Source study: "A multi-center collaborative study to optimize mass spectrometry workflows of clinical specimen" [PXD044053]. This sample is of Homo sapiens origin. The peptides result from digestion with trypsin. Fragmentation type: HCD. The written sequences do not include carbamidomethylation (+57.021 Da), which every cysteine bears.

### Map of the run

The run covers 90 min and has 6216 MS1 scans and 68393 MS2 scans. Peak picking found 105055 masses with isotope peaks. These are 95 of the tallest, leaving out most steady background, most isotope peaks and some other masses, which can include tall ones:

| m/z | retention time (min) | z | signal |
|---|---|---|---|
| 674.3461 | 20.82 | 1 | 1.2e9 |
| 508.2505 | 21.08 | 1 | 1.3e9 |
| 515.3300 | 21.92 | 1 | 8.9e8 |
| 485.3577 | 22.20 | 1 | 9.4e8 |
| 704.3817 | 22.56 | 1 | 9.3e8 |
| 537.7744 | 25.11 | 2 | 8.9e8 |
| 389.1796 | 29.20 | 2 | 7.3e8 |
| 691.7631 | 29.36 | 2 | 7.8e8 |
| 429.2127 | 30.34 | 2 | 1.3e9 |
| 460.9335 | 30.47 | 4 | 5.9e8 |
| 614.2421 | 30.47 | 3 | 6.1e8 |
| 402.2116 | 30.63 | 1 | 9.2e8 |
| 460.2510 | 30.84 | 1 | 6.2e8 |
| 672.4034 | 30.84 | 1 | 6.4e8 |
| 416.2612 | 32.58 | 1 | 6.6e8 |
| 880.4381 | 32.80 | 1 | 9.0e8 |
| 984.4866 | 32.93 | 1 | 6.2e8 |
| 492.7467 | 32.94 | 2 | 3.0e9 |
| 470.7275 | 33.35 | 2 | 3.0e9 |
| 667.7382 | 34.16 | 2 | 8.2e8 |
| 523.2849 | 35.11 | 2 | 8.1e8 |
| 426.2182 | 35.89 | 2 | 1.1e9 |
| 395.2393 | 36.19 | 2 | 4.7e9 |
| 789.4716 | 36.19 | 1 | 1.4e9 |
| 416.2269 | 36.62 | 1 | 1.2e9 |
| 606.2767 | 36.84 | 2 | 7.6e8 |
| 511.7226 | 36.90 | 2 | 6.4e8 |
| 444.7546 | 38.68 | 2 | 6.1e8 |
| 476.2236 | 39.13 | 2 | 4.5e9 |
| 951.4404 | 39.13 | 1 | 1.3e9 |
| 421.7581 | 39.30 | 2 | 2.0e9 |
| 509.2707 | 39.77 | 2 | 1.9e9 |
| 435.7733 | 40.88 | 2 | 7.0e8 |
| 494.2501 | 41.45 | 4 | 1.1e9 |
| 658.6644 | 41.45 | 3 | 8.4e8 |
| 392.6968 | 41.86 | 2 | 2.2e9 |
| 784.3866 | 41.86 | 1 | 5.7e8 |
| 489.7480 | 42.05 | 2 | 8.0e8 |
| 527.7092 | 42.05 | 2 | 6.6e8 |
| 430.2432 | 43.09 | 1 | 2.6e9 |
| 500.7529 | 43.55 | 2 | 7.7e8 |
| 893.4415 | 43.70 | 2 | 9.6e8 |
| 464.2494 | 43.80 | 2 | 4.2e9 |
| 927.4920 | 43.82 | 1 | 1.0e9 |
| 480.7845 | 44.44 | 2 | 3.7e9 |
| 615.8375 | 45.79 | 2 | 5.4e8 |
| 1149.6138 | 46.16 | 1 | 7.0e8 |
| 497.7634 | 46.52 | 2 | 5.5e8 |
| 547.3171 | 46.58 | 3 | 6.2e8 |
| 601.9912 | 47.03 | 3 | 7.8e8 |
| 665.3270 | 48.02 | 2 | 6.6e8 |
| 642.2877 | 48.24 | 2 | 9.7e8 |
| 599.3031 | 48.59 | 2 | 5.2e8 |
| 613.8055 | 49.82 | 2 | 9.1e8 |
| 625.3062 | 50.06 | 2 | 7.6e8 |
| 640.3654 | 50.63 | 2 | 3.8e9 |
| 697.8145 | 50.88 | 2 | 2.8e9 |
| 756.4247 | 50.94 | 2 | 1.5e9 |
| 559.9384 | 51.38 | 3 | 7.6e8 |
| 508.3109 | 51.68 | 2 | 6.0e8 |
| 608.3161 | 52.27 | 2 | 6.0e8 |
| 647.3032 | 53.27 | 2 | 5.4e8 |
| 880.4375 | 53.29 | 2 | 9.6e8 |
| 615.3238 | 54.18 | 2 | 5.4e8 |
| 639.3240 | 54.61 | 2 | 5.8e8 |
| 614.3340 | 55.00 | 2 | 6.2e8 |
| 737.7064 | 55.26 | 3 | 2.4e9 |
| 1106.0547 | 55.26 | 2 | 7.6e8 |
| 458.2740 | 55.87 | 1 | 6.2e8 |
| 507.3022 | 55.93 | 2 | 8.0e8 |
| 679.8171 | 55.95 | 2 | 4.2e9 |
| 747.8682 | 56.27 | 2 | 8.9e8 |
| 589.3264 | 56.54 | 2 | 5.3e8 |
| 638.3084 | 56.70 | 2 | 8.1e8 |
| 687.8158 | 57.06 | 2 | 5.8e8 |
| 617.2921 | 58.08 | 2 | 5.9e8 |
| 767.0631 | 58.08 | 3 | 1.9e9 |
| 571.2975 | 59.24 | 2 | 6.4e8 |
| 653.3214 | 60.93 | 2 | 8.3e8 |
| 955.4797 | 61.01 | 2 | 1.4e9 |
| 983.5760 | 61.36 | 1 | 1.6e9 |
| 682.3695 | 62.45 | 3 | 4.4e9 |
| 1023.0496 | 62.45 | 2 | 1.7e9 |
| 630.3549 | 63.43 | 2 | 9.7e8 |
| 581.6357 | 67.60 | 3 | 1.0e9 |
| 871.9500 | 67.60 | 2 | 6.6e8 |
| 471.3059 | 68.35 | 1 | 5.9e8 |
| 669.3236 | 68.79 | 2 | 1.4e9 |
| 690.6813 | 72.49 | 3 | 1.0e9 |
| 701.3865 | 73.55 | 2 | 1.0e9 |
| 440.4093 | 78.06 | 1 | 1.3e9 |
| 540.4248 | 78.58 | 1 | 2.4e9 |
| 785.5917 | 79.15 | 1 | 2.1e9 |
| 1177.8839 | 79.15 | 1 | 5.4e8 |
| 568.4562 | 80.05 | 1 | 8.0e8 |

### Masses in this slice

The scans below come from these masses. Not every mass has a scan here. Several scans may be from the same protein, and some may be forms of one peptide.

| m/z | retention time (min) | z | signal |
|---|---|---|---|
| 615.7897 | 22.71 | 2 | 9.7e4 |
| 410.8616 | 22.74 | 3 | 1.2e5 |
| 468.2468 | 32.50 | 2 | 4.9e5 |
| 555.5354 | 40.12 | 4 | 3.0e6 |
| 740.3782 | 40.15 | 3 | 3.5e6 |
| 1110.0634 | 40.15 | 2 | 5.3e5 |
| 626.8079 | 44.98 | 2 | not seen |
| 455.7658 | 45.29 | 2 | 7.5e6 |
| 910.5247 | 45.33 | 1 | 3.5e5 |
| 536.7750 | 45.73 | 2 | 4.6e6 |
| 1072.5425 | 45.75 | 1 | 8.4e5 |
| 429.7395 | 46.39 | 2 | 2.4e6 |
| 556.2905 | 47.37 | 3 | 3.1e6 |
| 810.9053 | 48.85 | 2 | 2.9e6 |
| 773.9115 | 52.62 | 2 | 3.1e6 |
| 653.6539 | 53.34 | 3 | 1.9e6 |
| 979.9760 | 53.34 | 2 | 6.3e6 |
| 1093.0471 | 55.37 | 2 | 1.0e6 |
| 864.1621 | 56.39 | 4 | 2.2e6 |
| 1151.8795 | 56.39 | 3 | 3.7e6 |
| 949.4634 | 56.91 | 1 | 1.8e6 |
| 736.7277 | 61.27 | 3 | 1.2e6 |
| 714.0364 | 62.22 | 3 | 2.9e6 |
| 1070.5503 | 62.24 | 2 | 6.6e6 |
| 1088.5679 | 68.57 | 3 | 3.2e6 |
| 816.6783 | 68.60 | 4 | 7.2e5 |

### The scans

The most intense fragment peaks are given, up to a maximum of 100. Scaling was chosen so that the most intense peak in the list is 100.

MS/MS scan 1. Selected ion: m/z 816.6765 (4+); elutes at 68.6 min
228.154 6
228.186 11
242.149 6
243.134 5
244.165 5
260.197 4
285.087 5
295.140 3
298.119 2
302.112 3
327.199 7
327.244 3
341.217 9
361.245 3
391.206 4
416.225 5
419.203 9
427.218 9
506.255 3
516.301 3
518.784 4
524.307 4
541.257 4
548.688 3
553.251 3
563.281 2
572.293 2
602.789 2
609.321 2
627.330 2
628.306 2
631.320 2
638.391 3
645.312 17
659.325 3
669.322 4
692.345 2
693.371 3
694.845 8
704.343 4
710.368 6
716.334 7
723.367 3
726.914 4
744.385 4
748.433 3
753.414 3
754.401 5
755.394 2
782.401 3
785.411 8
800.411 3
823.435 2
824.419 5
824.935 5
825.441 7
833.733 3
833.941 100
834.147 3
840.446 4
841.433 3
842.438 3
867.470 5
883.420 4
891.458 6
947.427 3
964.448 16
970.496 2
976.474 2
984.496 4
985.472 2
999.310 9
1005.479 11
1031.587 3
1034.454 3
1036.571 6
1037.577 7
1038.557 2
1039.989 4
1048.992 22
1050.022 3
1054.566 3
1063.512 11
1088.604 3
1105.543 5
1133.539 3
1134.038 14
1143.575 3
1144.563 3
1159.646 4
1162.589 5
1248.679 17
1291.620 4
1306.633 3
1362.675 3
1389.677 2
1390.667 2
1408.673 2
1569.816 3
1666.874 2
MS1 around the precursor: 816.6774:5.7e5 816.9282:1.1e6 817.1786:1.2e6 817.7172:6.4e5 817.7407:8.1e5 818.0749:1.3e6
Peak annotations:
243.134 internal LE
260.197 y2
302.112 internal WD
327.199 b3
361.245 y3
419.203 internal PPSH
427.218 internal PTLD
524.307 y4
627.330 internal PTLDSL
638.391 b6
693.371 y12(2+)
753.414 b7
754.401 y6
785.411 y14(2+)
823.435 b8-NH3
824.935 y15-H2O(2+)
825.441 y15-NH3(2+)
833.941 y15(2+)
840.446 b8
867.470 y7
891.458 y16(2+)
984.496 y17(2+)
1036.571 b10-H2O
1037.577 y9
1054.566 b10
1105.543 y19(2+)
1133.539 b21-H2O(2+)
1134.038 b21-NH3(2+)
1248.679 y11
1569.816 y14
1666.874 y15
Call: IVNPTLDSLTLEWDPPSHPNGILTEYTLK, probability 0.99
Protein: Neuronal cell adhesion molecule (NRCAM, Q92823)

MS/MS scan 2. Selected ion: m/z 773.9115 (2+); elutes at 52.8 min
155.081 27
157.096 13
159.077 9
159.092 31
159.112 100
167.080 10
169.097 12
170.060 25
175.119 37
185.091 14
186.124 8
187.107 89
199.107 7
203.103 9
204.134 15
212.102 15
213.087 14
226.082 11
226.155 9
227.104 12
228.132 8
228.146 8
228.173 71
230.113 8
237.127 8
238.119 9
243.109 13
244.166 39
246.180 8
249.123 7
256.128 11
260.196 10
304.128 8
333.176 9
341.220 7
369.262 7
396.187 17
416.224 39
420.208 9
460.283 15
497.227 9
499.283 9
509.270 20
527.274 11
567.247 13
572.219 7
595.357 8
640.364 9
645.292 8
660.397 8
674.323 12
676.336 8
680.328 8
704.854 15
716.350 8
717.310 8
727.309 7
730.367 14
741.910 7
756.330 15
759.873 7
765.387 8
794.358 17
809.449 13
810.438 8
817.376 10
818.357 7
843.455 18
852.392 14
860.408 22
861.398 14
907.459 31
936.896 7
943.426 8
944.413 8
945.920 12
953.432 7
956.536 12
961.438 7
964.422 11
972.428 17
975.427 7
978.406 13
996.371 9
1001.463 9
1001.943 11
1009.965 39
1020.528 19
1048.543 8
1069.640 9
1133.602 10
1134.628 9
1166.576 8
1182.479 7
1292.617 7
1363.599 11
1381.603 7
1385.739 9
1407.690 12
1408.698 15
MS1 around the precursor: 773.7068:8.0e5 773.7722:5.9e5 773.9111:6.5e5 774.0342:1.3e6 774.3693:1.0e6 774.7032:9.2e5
Peak annotations:
155.081 b2
186.124 y2-H2O
187.107 y2-NH3
204.134 y2
228.132 a3
238.119 b3-H2O
256.128 b3
333.176 y3
341.220 internal IIN
396.187 b5-H2O
420.208 y4
499.283 a6
509.270 b6-H2O
527.274 b6
567.247 y5
640.364 b7
680.328 y6
730.367 y7-CH4SO
741.910 prec-CH4SO(2+)
765.387 prec-NH3(2+)
794.358 y7
843.455 y8-CH4SO
907.459 y8
956.536 y9-CH4SO
1020.528 y9
1133.602 y10
Call: PGTGTLIINIM[+15.9949]SEGK, probability 0.99
Protein: Neuronal cell adhesion molecule (NRCAM, Q92823)

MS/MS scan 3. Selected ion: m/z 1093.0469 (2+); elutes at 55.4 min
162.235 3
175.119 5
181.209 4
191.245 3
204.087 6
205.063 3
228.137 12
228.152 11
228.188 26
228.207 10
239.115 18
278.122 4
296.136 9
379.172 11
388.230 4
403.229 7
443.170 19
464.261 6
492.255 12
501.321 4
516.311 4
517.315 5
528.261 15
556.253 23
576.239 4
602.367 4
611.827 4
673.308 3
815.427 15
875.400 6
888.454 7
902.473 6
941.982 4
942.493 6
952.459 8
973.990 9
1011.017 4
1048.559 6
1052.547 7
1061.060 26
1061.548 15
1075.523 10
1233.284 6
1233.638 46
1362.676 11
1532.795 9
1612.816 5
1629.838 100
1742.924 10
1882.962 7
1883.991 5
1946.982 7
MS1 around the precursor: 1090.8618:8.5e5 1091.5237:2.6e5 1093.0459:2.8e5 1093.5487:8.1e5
Peak annotations:
175.119 y1
205.063 internal GM[+15.9949]
239.115 b2
278.122 b3-H2O
296.136 b3
379.172 b4-CH4SO
388.230 y3
443.170 b4
492.255 b5-CH4SO
501.321 y4
528.261 a5
556.253 b5
602.367 y5
815.427 y14(2+)
888.454 b9-CH4SO
902.473 y7
952.459 b9
973.990 y17(2+)
1233.638 y10
1362.676 y11
1532.795 y13
1612.816 y14-NH3
1629.838 y14
1742.924 y15
1946.982 y17
Call: THGM[+15.9949]LPGLEPFSHYTLNVR, probability 0.99
Protein: Neuronal cell adhesion molecule (NRCAM, Q92823)

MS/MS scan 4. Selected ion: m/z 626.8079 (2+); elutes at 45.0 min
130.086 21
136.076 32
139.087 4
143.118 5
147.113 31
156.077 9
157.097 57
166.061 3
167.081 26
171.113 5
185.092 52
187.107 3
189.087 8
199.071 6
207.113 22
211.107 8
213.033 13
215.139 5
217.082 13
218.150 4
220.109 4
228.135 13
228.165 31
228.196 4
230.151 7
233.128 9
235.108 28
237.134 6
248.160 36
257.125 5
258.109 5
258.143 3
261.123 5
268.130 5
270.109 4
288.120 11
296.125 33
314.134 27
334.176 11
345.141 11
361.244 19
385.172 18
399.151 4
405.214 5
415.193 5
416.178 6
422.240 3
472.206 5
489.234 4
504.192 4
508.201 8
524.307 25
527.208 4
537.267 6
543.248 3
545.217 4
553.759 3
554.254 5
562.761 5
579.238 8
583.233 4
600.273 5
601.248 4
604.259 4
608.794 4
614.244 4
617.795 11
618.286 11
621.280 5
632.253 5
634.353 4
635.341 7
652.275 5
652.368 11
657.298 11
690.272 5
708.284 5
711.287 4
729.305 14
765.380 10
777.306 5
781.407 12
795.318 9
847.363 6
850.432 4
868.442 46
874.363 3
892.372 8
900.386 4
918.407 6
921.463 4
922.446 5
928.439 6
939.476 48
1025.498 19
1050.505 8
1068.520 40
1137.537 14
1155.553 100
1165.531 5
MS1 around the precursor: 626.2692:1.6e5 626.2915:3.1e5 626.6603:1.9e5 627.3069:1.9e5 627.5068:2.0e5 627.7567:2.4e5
Peak annotations:
130.086 y1-NH3
136.076 imm(Y)
147.113 y1
157.097 a2
167.081 b2-H2O
185.092 b2
189.087 internal SE-CO
199.071 internal SE-H2O
215.139 internal LT
217.082 internal SE
230.151 y2-H2O
248.160 y2
258.109 internal EQ
270.109 internal SEA-H2O
288.120 internal SEA
296.125 b3-H2O
314.134 b3
345.141 internal SEQ
361.244 y3
385.172 b4
405.214 internal QYL
416.178 internal ASEQ
472.206 b5
508.201 internal SEQY
524.307 y4
583.233 b6-H2O
601.248 b6
617.795 prec-H2O(2+)
634.353 y5-H2O
635.341 y5-NH3
652.368 y5
711.287 b7-H2O
729.305 b7
781.407 y6
850.432 y7-H2O
868.442 y7
874.363 b8-H2O
892.372 b8
921.463 y8-H2O
922.446 y8-NH3
939.476 y8
1050.505 y9-H2O
1068.520 y9
1137.537 y10-H2O
1155.553 y10
Call: PSEASEQYLTK, probability 0.99
Protein: Neuronal cell adhesion molecule (NRCAM, Q92823)

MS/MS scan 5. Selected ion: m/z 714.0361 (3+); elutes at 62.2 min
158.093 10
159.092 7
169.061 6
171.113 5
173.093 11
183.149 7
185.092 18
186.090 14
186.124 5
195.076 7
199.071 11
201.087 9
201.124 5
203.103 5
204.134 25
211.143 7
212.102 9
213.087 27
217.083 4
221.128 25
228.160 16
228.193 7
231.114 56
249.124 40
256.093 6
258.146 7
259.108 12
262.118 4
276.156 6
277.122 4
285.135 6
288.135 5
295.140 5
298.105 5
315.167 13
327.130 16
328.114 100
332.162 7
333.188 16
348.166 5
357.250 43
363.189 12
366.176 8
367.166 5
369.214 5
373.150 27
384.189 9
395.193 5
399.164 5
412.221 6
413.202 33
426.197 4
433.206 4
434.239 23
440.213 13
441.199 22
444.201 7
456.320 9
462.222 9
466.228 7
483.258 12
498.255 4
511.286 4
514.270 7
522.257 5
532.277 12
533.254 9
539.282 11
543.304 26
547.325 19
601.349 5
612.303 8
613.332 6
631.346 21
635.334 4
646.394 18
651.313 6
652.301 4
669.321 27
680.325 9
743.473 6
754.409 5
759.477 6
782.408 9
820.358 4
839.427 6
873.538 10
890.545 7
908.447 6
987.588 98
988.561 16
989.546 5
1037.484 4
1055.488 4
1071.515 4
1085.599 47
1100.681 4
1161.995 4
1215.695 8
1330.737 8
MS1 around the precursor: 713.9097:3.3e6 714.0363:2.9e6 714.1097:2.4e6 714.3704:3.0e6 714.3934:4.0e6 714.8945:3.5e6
Peak annotations:
159.092 imm(W)
195.076 b2-NH3
212.102 b2
258.146 internal LGS
295.140 b3-H2O
315.167 internal GLGS
327.130 internal PDN
333.188 y2
366.176 b4-H2O
367.166 b4-NH3
369.214 internal PTAV
384.189 b4
434.239 y3
440.213 internal PDNL
466.228 b5-NH3
483.258 b5
498.255 internal PTAVE
539.282 internal PDNLV
543.304 y9(2+)
547.325 y4
612.303 b6
646.394 y5
651.313 b7-H2O
652.301 b7-NH3
669.321 b7
754.409 a8
759.477 y6
782.408 b8
839.427 b9
908.447 b10-H2O
1037.484 b11-H2O
1085.599 y9
Call: NPTAVEGLGSEPDNLVITWK, probability 0.99
Protein: Neuronal cell adhesion molecule (NRCAM, Q92823)

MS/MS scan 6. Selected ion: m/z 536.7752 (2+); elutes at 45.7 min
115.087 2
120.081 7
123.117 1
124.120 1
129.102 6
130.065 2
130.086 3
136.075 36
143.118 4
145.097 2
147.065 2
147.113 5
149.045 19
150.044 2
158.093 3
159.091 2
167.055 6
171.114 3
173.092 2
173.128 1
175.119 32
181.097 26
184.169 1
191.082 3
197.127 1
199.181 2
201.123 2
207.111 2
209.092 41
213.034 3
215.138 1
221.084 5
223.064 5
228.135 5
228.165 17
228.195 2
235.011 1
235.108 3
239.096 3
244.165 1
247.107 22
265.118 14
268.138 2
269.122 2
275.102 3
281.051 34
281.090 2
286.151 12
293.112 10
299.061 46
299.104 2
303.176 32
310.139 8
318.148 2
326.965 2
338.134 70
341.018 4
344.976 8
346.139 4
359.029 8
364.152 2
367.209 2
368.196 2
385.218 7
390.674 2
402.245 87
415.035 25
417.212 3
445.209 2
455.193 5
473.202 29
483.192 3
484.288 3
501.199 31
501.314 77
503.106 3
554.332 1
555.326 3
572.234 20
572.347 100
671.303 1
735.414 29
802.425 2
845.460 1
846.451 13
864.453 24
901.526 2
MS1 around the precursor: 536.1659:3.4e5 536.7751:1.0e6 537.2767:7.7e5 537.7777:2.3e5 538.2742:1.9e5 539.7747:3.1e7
Peak annotations:
136.075 imm(Y)
143.118 internal AV-CO
158.093 y1-NH3
171.114 internal AV
175.119 y1
181.097 a2
191.082 b2-H2O
207.111 internal YA-CO
209.092 b2
228.135 internal VQ
235.108 internal YA
265.118 internal EY-CO
275.102 internal EY-H2O
286.151 y2-NH3
293.112 internal EY
303.176 y2
310.139 a3
338.134 b3
346.139 internal EYA-H2O
364.152 internal EYA
385.218 y3-NH3
402.245 y3
473.202 a4
484.288 y4-NH3
501.199 b4
501.314 y4
555.326 y5-NH3
572.234 b5
572.347 y5
671.303 b6
735.414 y6
846.451 y7-H2O
864.453 y7
Call: [-17.0265]-QPEYAVVQR, probability 0.99
Protein: Neuronal cell adhesion molecule (NRCAM, Q92823)

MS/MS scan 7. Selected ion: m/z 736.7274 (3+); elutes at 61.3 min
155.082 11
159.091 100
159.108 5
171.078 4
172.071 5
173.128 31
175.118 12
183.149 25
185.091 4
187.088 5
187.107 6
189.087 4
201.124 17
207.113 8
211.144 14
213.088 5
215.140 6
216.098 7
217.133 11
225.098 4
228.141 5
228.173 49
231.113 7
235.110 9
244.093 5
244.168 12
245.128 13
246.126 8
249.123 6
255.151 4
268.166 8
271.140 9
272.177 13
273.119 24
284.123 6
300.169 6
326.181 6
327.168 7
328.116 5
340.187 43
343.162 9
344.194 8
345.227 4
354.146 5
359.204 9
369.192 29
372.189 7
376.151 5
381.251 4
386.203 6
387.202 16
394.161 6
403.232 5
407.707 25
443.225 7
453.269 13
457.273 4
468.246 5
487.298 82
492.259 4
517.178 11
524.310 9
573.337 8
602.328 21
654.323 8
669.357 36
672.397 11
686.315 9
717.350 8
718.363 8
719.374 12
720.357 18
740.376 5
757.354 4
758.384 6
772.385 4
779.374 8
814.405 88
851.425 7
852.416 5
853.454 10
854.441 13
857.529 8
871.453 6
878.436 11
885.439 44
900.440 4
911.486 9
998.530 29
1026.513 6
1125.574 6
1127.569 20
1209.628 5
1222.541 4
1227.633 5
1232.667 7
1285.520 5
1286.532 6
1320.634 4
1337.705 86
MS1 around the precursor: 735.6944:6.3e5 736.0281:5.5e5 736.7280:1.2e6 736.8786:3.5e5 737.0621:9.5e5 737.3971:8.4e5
Peak annotations:
159.091 imm(W)
172.071 internal NG
173.128 a2
183.149 internal PI-CO
185.091 internal PS
201.124 b2
211.144 internal PI
213.088 internal PD
215.140 internal LT
216.098 internal TN
271.140 internal NGV
272.177 internal WL-CO
273.119 internal TNG
284.123 internal APD
300.169 internal WL
328.116 internal PDD
340.187 internal PIE
359.204 a3
369.192 b3-H2O
372.189 internal TNGV
386.203 internal LTNG
387.202 b3
407.707 y7(2+)
443.225 y8(2+)
453.269 internal PIEI
487.298 y4
524.310 internal PIEIA
602.328 y5
669.357 y12(2+)
717.350 y6
814.405 y7
853.454 b8-H2O
854.441 b8-NH3
885.439 y8
911.486 y17(2+)
998.530 y9
1127.569 y10
1337.705 y12
Call: ISWLTNGVPIEIAPDDPSRK, probability 0.99
Protein: Neuronal cell adhesion molecule (NRCAM, Q92823)

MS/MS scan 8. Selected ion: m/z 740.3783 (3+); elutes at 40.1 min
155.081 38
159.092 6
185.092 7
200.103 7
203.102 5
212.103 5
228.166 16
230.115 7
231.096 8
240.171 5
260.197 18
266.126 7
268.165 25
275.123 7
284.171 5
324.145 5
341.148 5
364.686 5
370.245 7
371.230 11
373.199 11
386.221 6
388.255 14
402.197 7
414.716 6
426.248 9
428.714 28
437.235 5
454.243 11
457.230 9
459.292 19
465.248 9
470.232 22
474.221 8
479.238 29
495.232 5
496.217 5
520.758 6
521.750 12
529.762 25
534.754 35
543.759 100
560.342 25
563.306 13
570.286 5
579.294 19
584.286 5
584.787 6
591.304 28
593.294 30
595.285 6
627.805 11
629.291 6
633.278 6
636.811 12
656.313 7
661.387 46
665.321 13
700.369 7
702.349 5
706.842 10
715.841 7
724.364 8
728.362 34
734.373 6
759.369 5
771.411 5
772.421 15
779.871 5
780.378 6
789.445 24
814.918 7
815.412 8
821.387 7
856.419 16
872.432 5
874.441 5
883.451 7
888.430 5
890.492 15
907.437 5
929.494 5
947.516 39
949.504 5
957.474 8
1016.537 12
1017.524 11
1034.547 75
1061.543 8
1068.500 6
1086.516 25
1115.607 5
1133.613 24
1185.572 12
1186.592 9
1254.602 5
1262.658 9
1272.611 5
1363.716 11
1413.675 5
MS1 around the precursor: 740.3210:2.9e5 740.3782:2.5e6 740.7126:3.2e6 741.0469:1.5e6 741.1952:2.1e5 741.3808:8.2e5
Peak annotations:
155.081 b2
159.092 imm(W)
185.092 internal TT-H2O
200.103 internal AQ
203.102 internal TT
212.103 internal QT-H2O
230.115 internal QT
231.096 internal TE
240.171 a3
260.197 y2
266.126 internal HQ
268.165 b3
275.123 internal HH
324.145 internal WH
364.686 b6(2+)
370.245 y3-H2O
371.230 y3-NH3
386.221 y7-H2O(2+)
388.255 y3
402.197 internal QTTA
426.248 a4
428.714 b7(2+)
437.235 y8-NH3(2+)
454.243 b4
459.292 y4
470.232 b8-H2O(2+)
479.238 b8(2+)
496.217 internal HQTE
534.754 b9-H2O(2+)
543.759 b9(2+)
560.342 y5
563.306 a5
584.286 b10-H2O(2+)
584.787 b10-NH3(2+)
591.304 b5
593.294 b10(2+)
627.805 b11-H2O(2+)
636.811 b11(2+)
656.313 b12-H2O(2+)
661.387 y6
665.321 b12(2+)
700.369 a6
706.842 b13-H2O(2+)
715.841 b13(2+)
728.362 b6
734.373 prec-H2O(3+)
772.421 y7-NH3
779.871 b14(2+)
780.378 b14(2+) iso1
789.445 y7
814.918 y15(2+)
821.387 b15-H2O(2+)
856.419 b7
874.441 y16-H2O(2+)
883.451 y16(2+)
890.492 y8
907.437 b17-H2O(2+)
929.494 y9-H2O
947.516 y9
957.474 b8
1016.537 y10-H2O
1017.524 y10-NH3
1034.547 y10
1061.543 y19(2+)
1068.500 b9-H2O
1086.516 b9
1115.607 y11-H2O
1133.613 y11
1185.572 b10
1254.602 b11-H2O
1262.658 y12
1272.611 b11
1363.716 y13
Call: PGLWHHQTEVSGTQTTAQLK, probability 0.99
Protein: Neuronal cell adhesion molecule (NRCAM, Q92823)

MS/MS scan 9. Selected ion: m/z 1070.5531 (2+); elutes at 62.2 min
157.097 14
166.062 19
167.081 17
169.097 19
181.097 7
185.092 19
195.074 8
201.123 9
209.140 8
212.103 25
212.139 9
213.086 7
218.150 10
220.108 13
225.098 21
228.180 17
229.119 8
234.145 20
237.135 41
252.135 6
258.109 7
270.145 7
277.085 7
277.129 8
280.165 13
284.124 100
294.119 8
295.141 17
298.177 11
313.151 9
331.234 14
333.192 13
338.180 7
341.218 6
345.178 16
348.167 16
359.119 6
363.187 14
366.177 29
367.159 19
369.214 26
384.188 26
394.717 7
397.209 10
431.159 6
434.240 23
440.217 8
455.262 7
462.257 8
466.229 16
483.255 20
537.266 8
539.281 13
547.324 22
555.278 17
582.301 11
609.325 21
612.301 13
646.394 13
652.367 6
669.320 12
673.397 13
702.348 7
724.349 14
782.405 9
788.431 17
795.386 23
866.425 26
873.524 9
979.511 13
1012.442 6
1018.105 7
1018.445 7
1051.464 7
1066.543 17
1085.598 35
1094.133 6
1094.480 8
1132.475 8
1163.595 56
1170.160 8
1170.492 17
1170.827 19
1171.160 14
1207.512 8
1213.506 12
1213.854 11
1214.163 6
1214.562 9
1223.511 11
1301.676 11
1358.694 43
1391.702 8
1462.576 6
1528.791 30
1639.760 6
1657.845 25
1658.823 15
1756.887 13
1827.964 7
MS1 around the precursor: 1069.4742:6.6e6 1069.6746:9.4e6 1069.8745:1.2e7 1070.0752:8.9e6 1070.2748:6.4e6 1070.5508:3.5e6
The same neutral mass as scan 5, at another charge and at about the same time. The peaks in common include that scan's b6, b7, b8, y2, y3, y4, y5 and y9.
Peak annotations:
195.074 b2-NH3
212.103 b2
252.135 internal PTA-H2O
270.145 internal PTA
295.141 b3-H2O
313.151 b3
333.192 y2
366.177 b4-H2O
367.159 b4-NH3
369.214 internal PTAV
384.188 b4
434.240 y3
440.217 internal PDNL
455.262 a5
466.229 b5-NH3
483.255 b5
539.281 internal PDNLV
547.324 y4
555.278 internal PTAVEG
612.301 b6
646.394 y5
652.367 internal PDNLVI
669.320 b7
782.405 b8
873.524 y7
1085.598 y9
1301.676 y11
1358.694 y12
1528.791 y14
1657.845 y15
1827.964 y17
Call: NPTAVEGLGSEPDNLVITWK, probability 0.99
Protein: Neuronal cell adhesion molecule (NRCAM, Q92823)

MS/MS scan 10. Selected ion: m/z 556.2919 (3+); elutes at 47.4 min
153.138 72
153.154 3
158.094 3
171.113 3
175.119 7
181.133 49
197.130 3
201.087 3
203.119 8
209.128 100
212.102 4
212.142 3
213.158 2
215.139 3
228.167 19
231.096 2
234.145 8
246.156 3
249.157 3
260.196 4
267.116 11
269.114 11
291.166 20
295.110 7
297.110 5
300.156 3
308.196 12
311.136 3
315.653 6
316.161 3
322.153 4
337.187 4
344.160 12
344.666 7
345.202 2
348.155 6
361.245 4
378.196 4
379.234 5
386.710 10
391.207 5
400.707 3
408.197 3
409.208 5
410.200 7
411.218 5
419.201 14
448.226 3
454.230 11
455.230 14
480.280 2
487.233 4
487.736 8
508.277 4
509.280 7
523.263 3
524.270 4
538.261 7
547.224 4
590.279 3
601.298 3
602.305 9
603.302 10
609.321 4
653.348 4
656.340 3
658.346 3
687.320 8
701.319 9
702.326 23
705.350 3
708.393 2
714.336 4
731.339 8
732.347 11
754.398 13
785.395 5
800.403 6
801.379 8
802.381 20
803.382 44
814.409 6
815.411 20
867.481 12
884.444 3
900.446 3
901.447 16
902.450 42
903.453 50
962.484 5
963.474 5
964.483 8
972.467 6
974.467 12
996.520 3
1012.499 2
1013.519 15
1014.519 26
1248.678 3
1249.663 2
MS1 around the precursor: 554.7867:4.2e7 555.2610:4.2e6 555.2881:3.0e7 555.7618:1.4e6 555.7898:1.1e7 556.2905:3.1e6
Compared with scan 1, this peptide measures about 1596.82 Da lighter. Shared peaks include that scan's y2, y3, y6, y7 and y11.
Peak annotations:
260.196 y2
315.653 b6(2+)
344.160 b7(2+)
361.245 y3
391.207 a4
400.707 b8(2+)
419.201 b4
653.348 y5
687.320 b7
754.398 y6
800.403 b8
867.481 y7
996.520 b10-H2O
1248.678 y11
Call: PPSHPNGILTEYTLK, probability 0.75; alternatively another sequence or form, probability 0.25
Protein: Neuronal cell adhesion molecule (NRCAM, Q92823), if the peptide is right

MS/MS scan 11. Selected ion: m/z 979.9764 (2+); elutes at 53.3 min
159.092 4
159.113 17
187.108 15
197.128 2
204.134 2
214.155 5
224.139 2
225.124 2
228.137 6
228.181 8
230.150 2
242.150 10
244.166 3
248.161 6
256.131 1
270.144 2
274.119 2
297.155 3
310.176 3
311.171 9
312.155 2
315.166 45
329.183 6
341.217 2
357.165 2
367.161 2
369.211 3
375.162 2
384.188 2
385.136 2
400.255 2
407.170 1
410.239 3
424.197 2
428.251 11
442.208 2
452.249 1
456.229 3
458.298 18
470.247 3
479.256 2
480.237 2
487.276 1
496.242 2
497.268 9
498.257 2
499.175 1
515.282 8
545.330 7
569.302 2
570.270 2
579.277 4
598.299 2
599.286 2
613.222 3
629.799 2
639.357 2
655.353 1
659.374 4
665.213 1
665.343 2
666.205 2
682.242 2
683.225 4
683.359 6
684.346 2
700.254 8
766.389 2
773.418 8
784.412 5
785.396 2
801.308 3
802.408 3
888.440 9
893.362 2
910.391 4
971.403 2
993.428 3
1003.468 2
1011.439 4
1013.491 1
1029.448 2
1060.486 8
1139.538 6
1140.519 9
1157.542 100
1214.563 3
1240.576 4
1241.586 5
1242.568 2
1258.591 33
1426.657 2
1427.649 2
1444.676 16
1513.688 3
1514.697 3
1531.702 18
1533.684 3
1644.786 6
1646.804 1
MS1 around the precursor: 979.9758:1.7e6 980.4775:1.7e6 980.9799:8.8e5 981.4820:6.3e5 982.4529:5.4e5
Peak annotations:
159.092 imm(W)
159.113 a2
187.108 b2
214.155 internal QL-CO
228.137 internal VQ
230.150 y2-H2O
242.150 internal QL
248.161 y2
256.131 internal TPG
274.119 internal SW
297.155 b3-H2O
311.171 internal QLS-H2O
315.166 b3
329.183 internal QLS
341.217 internal VQL
385.136 internal PGDD
400.255 a4
410.239 b4-H2O
428.251 b4
442.208 internal WTPG
458.298 y4
497.268 b5-H2O
498.257 b5-NH3
499.175 internal PGDDN
515.282 b5
545.330 y5
570.270 y11-H2O(2+)
579.277 y11(2+)
613.222 internal PGDDNN
629.799 y12(2+)
659.374 y6
773.418 y7
802.408 b7
888.440 y8
1003.468 y9
1060.486 y10
1139.538 y11-H2O
1140.519 y11-NH3
1157.542 y11
1240.576 y12-H2O
1241.586 y12-H2O iso1
1258.591 y12
1426.657 y13-H2O
1427.649 y13-NH3
1444.676 y13
1513.688 y14-H2O
1514.697 y14-H2O iso1
1531.702 y14
1644.786 y15
Call: SVQLSWTPGDDNNSPITK, probability 0.99
Protein: Neuronal cell adhesion molecule (NRCAM, Q92823)

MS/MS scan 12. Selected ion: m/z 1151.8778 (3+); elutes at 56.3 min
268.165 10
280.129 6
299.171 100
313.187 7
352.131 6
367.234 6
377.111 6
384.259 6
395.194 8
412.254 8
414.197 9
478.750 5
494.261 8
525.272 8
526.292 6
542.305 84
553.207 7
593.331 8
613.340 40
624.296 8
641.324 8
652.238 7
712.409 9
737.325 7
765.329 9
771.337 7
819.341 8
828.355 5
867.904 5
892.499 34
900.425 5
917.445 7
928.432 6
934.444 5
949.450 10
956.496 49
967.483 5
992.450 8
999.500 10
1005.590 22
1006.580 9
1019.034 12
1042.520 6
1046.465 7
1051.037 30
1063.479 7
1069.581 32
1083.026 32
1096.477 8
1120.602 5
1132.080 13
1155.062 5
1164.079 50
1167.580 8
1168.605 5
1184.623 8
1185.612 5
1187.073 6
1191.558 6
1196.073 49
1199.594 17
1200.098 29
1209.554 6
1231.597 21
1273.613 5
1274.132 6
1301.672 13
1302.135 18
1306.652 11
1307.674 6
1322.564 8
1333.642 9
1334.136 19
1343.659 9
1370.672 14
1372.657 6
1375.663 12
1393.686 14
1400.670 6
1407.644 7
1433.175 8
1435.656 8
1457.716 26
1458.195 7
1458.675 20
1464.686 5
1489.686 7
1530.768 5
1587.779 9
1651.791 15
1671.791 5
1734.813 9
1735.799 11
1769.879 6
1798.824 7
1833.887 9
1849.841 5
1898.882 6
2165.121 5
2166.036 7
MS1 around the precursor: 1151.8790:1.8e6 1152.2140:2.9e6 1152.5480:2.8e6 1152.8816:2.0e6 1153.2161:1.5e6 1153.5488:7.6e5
Peak annotations:
268.165 internal PAV
299.171 b3
313.187 internal QAL
367.234 internal PAVV
384.259 a4
395.194 internal APEP
412.254 b4
414.197 internal ALND
478.750 y9(2+)
494.261 internal PEPAV
525.272 y5-NH3
526.292 b5
542.305 y5
593.331 internal PEPAVV
613.340 y6
624.296 b6-NH3
641.324 b6
712.409 y7
892.499 y9-CH4SO
956.496 y9
1005.590 y10-CH4SO
1069.581 y10
1167.580 y11-NH3
1184.623 y11
1370.672 y13
1457.716 y14
1464.686 y28(2+)
1530.768 y15-CH4SO
1587.779 y16-CH4SO
1651.791 y16
Call: VQALNDMGFAPEPAVVM[+31.9898]GHSGEDLPM[+15.9949]VAPGNVR, probability 0.20; alternatively VQALNDM[+31.9898]GFAPEPAVVMGHSGEDLPM[+15.9949]VAPGNVR, probability 0.15; alternatively another sequence or form, probability 0.65
Localization is not certain.
Protein: Neuronal cell adhesion molecule (NRCAM, Q92823), if the peptide is right

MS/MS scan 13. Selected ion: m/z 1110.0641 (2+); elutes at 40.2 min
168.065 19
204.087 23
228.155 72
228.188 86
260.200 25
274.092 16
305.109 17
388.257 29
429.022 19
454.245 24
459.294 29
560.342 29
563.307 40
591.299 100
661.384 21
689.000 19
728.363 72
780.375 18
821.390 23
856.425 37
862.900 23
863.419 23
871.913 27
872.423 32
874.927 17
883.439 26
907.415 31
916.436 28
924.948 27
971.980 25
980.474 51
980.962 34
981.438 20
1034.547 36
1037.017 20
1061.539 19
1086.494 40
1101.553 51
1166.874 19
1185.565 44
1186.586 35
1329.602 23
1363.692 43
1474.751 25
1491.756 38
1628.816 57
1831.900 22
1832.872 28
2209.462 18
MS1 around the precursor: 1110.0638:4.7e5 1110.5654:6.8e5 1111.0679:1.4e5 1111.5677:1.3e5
Same neutral mass as scan 8, in a different charge state and at about the same time. Shared peaks include that scan's y3, y4, y5, y6, y10, y13, y16(2+) and y19(2+).
Peak annotations:
260.200 y2
388.257 y3
454.245 b4
459.294 y4
560.342 y5
563.307 a5
591.299 b5
661.384 y6
728.363 b6
821.390 b15-H2O(2+)
856.425 b7
871.913 b16-H2O(2+)
872.423 b16-NH3(2+)
874.927 y16-NH3(2+)
883.439 y16(2+)
916.436 b17(2+)
980.474 b18(2+)
1034.547 y10
1037.017 b19(2+)
1061.539 y19(2+)
1086.494 b9
1101.553 prec-NH3(2+)
1185.565 b10
1363.692 y13
1474.751 y14-NH3
1491.756 y14
1628.816 y15
1831.900 b17
Call: PGLWHHQTEVSGTQTTAQLK, probability 0.99
Protein: Neuronal cell adhesion molecule (NRCAM, Q92823)

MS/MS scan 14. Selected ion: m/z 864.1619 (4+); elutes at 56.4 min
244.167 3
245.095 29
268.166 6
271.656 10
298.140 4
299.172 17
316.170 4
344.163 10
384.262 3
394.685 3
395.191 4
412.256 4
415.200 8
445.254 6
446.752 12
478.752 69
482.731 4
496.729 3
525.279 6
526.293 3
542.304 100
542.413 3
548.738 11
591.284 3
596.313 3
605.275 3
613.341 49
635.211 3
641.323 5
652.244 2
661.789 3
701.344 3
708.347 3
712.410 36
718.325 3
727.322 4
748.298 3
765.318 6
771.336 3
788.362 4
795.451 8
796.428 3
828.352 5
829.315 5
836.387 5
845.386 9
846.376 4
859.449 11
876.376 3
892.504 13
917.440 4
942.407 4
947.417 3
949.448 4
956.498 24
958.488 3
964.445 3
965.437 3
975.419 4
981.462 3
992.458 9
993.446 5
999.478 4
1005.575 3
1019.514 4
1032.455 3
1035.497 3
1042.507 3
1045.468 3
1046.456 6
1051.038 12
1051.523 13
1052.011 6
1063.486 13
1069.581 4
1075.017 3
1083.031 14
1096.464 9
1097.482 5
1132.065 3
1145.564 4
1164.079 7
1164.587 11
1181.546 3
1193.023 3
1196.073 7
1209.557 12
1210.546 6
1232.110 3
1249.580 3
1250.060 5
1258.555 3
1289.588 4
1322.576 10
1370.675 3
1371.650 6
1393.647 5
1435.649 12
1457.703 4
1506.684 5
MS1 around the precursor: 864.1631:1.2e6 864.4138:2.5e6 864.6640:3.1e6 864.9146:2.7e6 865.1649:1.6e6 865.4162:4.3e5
Peak annotations:
268.166 internal PAV
271.656 y5(2+)
298.140 internal APE
299.172 b3
384.262 a4
395.191 internal APEP
412.256 b4
445.254 y4
525.279 y5-NH3
526.293 b5
542.304 y5
596.313 y6-NH3
613.341 y6
641.323 b6
712.410 y7
771.336 b7-NH3
788.362 b7
828.352 b8-NH3
845.386 b8
949.448 y18(2+)
975.419 b9-NH3
992.458 b9
1035.497 a10
1045.468 b10-H2O
1046.456 b10-NH3
1063.486 b10
1083.031 y21(2+)
1196.073 y23(2+)
1289.588 b12
Call: VQALNDM[+15.9949]GFAPEPAVVM[+31.9898]GHSGEDLPMVAPGNVR, probability 0.30; alternatively VQALNDM[+15.9949]GFAPEPAVVMGHSGEDLPM[+31.9898]VAPGNVR, probability 0.05; alternatively another sequence or form, probability 0.65
Localization is not certain.
Protein: Neuronal cell adhesion molecule (NRCAM, Q92823), if the peptide is right

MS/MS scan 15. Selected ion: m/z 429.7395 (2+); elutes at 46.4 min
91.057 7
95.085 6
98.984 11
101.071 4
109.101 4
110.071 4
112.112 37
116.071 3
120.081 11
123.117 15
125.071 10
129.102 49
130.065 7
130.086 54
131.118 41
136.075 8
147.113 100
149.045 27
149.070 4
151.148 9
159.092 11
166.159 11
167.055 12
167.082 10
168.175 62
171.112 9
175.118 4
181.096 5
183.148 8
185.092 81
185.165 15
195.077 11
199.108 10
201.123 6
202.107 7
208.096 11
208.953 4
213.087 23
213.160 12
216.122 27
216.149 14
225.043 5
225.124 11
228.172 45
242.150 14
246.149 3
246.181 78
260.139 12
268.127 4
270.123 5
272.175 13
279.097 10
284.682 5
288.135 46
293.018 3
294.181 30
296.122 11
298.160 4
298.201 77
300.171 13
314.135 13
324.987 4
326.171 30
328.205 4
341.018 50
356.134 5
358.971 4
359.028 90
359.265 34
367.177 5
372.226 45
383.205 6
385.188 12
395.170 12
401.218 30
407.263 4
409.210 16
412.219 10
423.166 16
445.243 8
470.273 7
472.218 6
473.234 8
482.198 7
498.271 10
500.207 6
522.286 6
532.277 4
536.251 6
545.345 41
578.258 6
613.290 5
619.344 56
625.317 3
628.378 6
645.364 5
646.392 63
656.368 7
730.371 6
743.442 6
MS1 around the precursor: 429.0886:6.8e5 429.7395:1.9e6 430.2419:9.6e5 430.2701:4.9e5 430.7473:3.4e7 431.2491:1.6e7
Peak annotations:
129.102 y1-H2O
130.086 y1-NH3
147.113 y1
159.092 imm(W)
185.092 a2
195.077 b2-H2O
213.087 b2
228.172 y2-H2O
246.181 y2
296.122 b3-H2O
314.135 b3
359.265 y3
367.177 internal PTW-H2O
372.226 y6(2+)
383.205 internal TWI-H2O
385.188 internal PTW
401.218 internal TWI
482.198 b4-H2O
498.271 internal PTWI
545.345 y4
628.378 y5-H2O
646.392 y5
743.442 y6
Call: DPTWIVK, probability 0.99
Protein: Neuronal cell adhesion molecule (NRCAM, Q92823)

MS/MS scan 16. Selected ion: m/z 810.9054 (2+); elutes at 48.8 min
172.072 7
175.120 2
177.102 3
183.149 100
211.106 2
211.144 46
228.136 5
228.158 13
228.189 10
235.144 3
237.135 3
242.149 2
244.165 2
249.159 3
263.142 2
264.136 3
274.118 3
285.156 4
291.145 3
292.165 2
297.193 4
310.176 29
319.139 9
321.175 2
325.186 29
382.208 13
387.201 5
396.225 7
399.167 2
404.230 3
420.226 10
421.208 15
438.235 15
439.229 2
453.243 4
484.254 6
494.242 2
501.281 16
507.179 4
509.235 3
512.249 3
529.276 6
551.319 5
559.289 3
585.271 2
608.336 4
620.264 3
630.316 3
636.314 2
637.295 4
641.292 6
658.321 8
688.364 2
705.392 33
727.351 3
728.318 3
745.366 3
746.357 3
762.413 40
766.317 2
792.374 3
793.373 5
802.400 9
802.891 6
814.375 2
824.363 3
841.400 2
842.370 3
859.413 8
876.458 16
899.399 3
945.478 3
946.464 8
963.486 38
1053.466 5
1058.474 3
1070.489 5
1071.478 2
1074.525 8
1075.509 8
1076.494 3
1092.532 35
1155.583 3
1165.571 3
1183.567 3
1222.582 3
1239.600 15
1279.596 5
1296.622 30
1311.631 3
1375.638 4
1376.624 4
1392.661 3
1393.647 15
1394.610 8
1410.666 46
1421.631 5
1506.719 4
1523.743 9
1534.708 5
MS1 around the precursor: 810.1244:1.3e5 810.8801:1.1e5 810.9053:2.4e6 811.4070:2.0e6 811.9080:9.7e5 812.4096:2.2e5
Peak annotations:
172.072 internal NG
183.149 a2
211.144 b2
228.136 internal LN
242.149 internal LQ
285.156 internal LNG
292.165 y2-H2O
297.193 a3
310.176 y2
319.139 internal NGF
325.186 b3
382.208 b4
396.225 internal PGLQ
420.226 y3-H2O
421.208 y3-NH3
438.235 y3
501.281 a5
512.249 b5-NH3
529.276 b5
551.319 y4
559.289 internal PGLQY
608.336 y5
641.292 b6-NH3
658.321 b6
688.364 y6-NH3
705.392 y6
728.318 b7-NH3
762.413 y7
842.370 b8-NH3
876.458 y8
945.478 y9-H2O
946.464 y9-NH3
963.486 y9
1053.466 b11-NH3
1070.489 b11
1074.525 y10-H2O
1075.509 y10-NH3
1092.532 y10
1155.583 a12
1165.571 b12-H2O
1183.567 b12
1222.582 y11-NH3
1239.600 y11
1279.596 y12-NH3
1296.622 y12
1311.631 b13
1392.661 y13-H2O
1393.647 y13-NH3
1410.666 y13
1506.719 y14-NH3
1523.743 y14
Call: PLNGFESNGPGLQYK, probability 0.99
Protein: Neuronal cell adhesion molecule (NRCAM, Q92823)

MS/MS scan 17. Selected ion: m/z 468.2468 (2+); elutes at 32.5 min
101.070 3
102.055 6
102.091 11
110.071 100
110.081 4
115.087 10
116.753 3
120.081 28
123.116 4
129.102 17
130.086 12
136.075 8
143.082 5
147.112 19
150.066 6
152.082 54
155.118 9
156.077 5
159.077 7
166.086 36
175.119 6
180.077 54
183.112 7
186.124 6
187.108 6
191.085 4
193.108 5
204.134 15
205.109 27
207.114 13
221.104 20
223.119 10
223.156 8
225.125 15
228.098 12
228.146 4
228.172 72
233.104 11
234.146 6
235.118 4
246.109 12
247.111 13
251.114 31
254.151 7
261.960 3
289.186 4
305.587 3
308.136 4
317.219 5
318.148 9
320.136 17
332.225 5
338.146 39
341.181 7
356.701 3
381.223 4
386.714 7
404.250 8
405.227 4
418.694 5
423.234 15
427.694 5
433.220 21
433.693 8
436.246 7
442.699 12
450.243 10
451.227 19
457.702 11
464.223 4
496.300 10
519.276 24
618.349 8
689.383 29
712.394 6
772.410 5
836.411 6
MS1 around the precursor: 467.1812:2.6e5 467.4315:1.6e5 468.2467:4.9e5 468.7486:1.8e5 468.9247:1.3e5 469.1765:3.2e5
Peak annotations:
129.102 y1-H2O
130.086 y1-NH3
147.112 y1
183.112 b2-CH4SO
186.124 y2-H2O
187.108 y2-NH3
204.134 y2
247.111 b2
254.151 b3-CH4SO
317.219 y3
318.148 b3
404.250 y4
436.246 prec-CH4SO(2+)
519.276 y5
618.349 y6
689.383 y7
836.411 y8
Call: VM[+15.9949]AVN[+0.9840]SIGK, probability 0.90
Protein: Neuronal cell adhesion molecule (NRCAM, Q92823)

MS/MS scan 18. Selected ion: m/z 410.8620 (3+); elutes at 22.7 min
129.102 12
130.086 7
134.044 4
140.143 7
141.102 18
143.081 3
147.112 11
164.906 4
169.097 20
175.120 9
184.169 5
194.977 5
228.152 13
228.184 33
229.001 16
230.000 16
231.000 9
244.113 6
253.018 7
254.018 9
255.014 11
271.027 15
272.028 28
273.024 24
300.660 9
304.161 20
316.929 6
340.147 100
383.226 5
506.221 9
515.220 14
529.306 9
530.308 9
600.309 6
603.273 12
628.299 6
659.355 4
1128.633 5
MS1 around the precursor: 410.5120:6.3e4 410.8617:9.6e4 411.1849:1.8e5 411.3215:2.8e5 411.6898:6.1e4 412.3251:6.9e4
Peak annotations:
175.120 y1
304.161 y2
506.221 y4
515.220 b4
600.309 a5
603.273 y5
628.299 b5
Call: DNRELPSDER, probability 0.90
Protein: Neuronal cell adhesion molecule (NRCAM, Q92823)

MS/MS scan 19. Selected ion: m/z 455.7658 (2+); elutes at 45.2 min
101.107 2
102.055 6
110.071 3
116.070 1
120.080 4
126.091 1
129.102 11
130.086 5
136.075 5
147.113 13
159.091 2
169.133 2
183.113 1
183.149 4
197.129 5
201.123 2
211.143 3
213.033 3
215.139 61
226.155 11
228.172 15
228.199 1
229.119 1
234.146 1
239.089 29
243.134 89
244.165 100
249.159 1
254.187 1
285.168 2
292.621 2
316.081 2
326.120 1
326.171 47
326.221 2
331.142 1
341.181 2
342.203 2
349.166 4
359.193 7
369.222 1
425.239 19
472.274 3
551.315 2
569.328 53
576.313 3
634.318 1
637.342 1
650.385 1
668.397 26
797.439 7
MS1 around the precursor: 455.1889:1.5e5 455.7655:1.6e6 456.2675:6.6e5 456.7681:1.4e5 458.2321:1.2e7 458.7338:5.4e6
Peak annotations:
101.107 imm(K)
102.055 imm(E)
129.102 y1-H2O
130.086 y1-NH3
147.113 y1
169.133 internal VP-CO
183.149 internal PL-CO
197.129 internal VP
201.123 internal EV-CO
211.143 internal PL
215.139 a2
226.155 y2-H2O
229.119 internal EV
243.134 b2
244.165 y2
285.168 y5(2+)
326.171 internal EVP
341.181 y3-H2O
342.203 b3
359.193 y3
425.239 internal VPLD
472.274 y4
551.315 y5-H2O
569.328 y5
650.385 y6-H2O
668.397 y6
797.439 y7
Call: LEVPLDPK, probability 0.99
Protein: Neuronal cell adhesion molecule (NRCAM, Q92823)

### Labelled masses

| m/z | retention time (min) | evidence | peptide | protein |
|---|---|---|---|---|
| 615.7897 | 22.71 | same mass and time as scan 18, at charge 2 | DNRELPSDER | NRCAM |
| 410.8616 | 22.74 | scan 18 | DNRELPSDER | NRCAM |
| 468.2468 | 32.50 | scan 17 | VM[+15.9949]AVN[+0.9840]SIGK | NRCAM |
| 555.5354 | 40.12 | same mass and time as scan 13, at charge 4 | PGLWHHQTEVSGTQTTAQLK | NRCAM |
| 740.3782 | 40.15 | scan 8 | PGLWHHQTEVSGTQTTAQLK | NRCAM |
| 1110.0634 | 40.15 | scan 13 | PGLWHHQTEVSGTQTTAQLK | NRCAM |
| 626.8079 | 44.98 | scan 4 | PSEASEQYLTK | NRCAM |
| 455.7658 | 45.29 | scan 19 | LEVPLDPK | NRCAM |
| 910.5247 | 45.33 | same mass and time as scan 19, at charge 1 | LEVPLDPK | NRCAM |
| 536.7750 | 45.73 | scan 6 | [-17.0265]-QPEYAVVQR | NRCAM |
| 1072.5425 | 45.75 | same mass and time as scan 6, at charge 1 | [-17.0265]-QPEYAVVQR | NRCAM |
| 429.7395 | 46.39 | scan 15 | DPTWIVK | NRCAM |
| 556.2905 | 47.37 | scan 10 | PPSHPNGILTEYTLK (uncertain) | NRCAM, if the peptide is right |
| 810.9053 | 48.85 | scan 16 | PLNGFESNGPGLQYK | NRCAM |
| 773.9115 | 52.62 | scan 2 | PGTGTLIINIM[+15.9949]SEGK | NRCAM |
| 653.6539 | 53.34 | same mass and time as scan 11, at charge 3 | SVQLSWTPGDDNNSPITK | NRCAM |
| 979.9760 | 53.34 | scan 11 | SVQLSWTPGDDNNSPITK | NRCAM |
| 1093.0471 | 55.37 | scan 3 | THGM[+15.9949]LPGLEPFSHYTLNVR | NRCAM |
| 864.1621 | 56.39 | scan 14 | VQALNDM[+15.9949]GFAPEPAVVM[+31.9898]GHSGEDLPMVAPGNVR (only a guess) | NRCAM, if the peptide is right |
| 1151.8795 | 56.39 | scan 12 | VQALNDMGFAPEPAVVM[+31.9898]GHSGEDLPM[+15.9949]VAPGNVR (only a guess) | NRCAM, if the peptide is right |
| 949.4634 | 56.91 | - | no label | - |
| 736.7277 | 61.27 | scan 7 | ISWLTNGVPIEIAPDDPSRK | NRCAM |
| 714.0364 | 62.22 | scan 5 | NPTAVEGLGSEPDNLVITWK | NRCAM |
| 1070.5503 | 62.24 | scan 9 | NPTAVEGLGSEPDNLVITWK | NRCAM |
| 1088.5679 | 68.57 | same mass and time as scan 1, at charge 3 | IVNPTLDSLTLEWDPPSHPNGILTEYTLK | NRCAM |
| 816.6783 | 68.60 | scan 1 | IVNPTLDSLTLEWDPPSHPNGILTEYTLK | NRCAM |

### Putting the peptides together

- Scans 1, 2, 3, 4, 5, 6, 7, 8, 9, 11, 13, 15, 16, 17, 18 and 19: 14 peptides of Neuronal cell adhesion molecule (NRCAM, Q92823). These scans cover residues 30-37, 99-113, 392-411, 544-559, 584-593, 662-679, 691-710, 721-729, 732-742, 749-783, 911-929 and 960-988 of its 1304 residues. Scans 10, 12 and 14 may belong here too.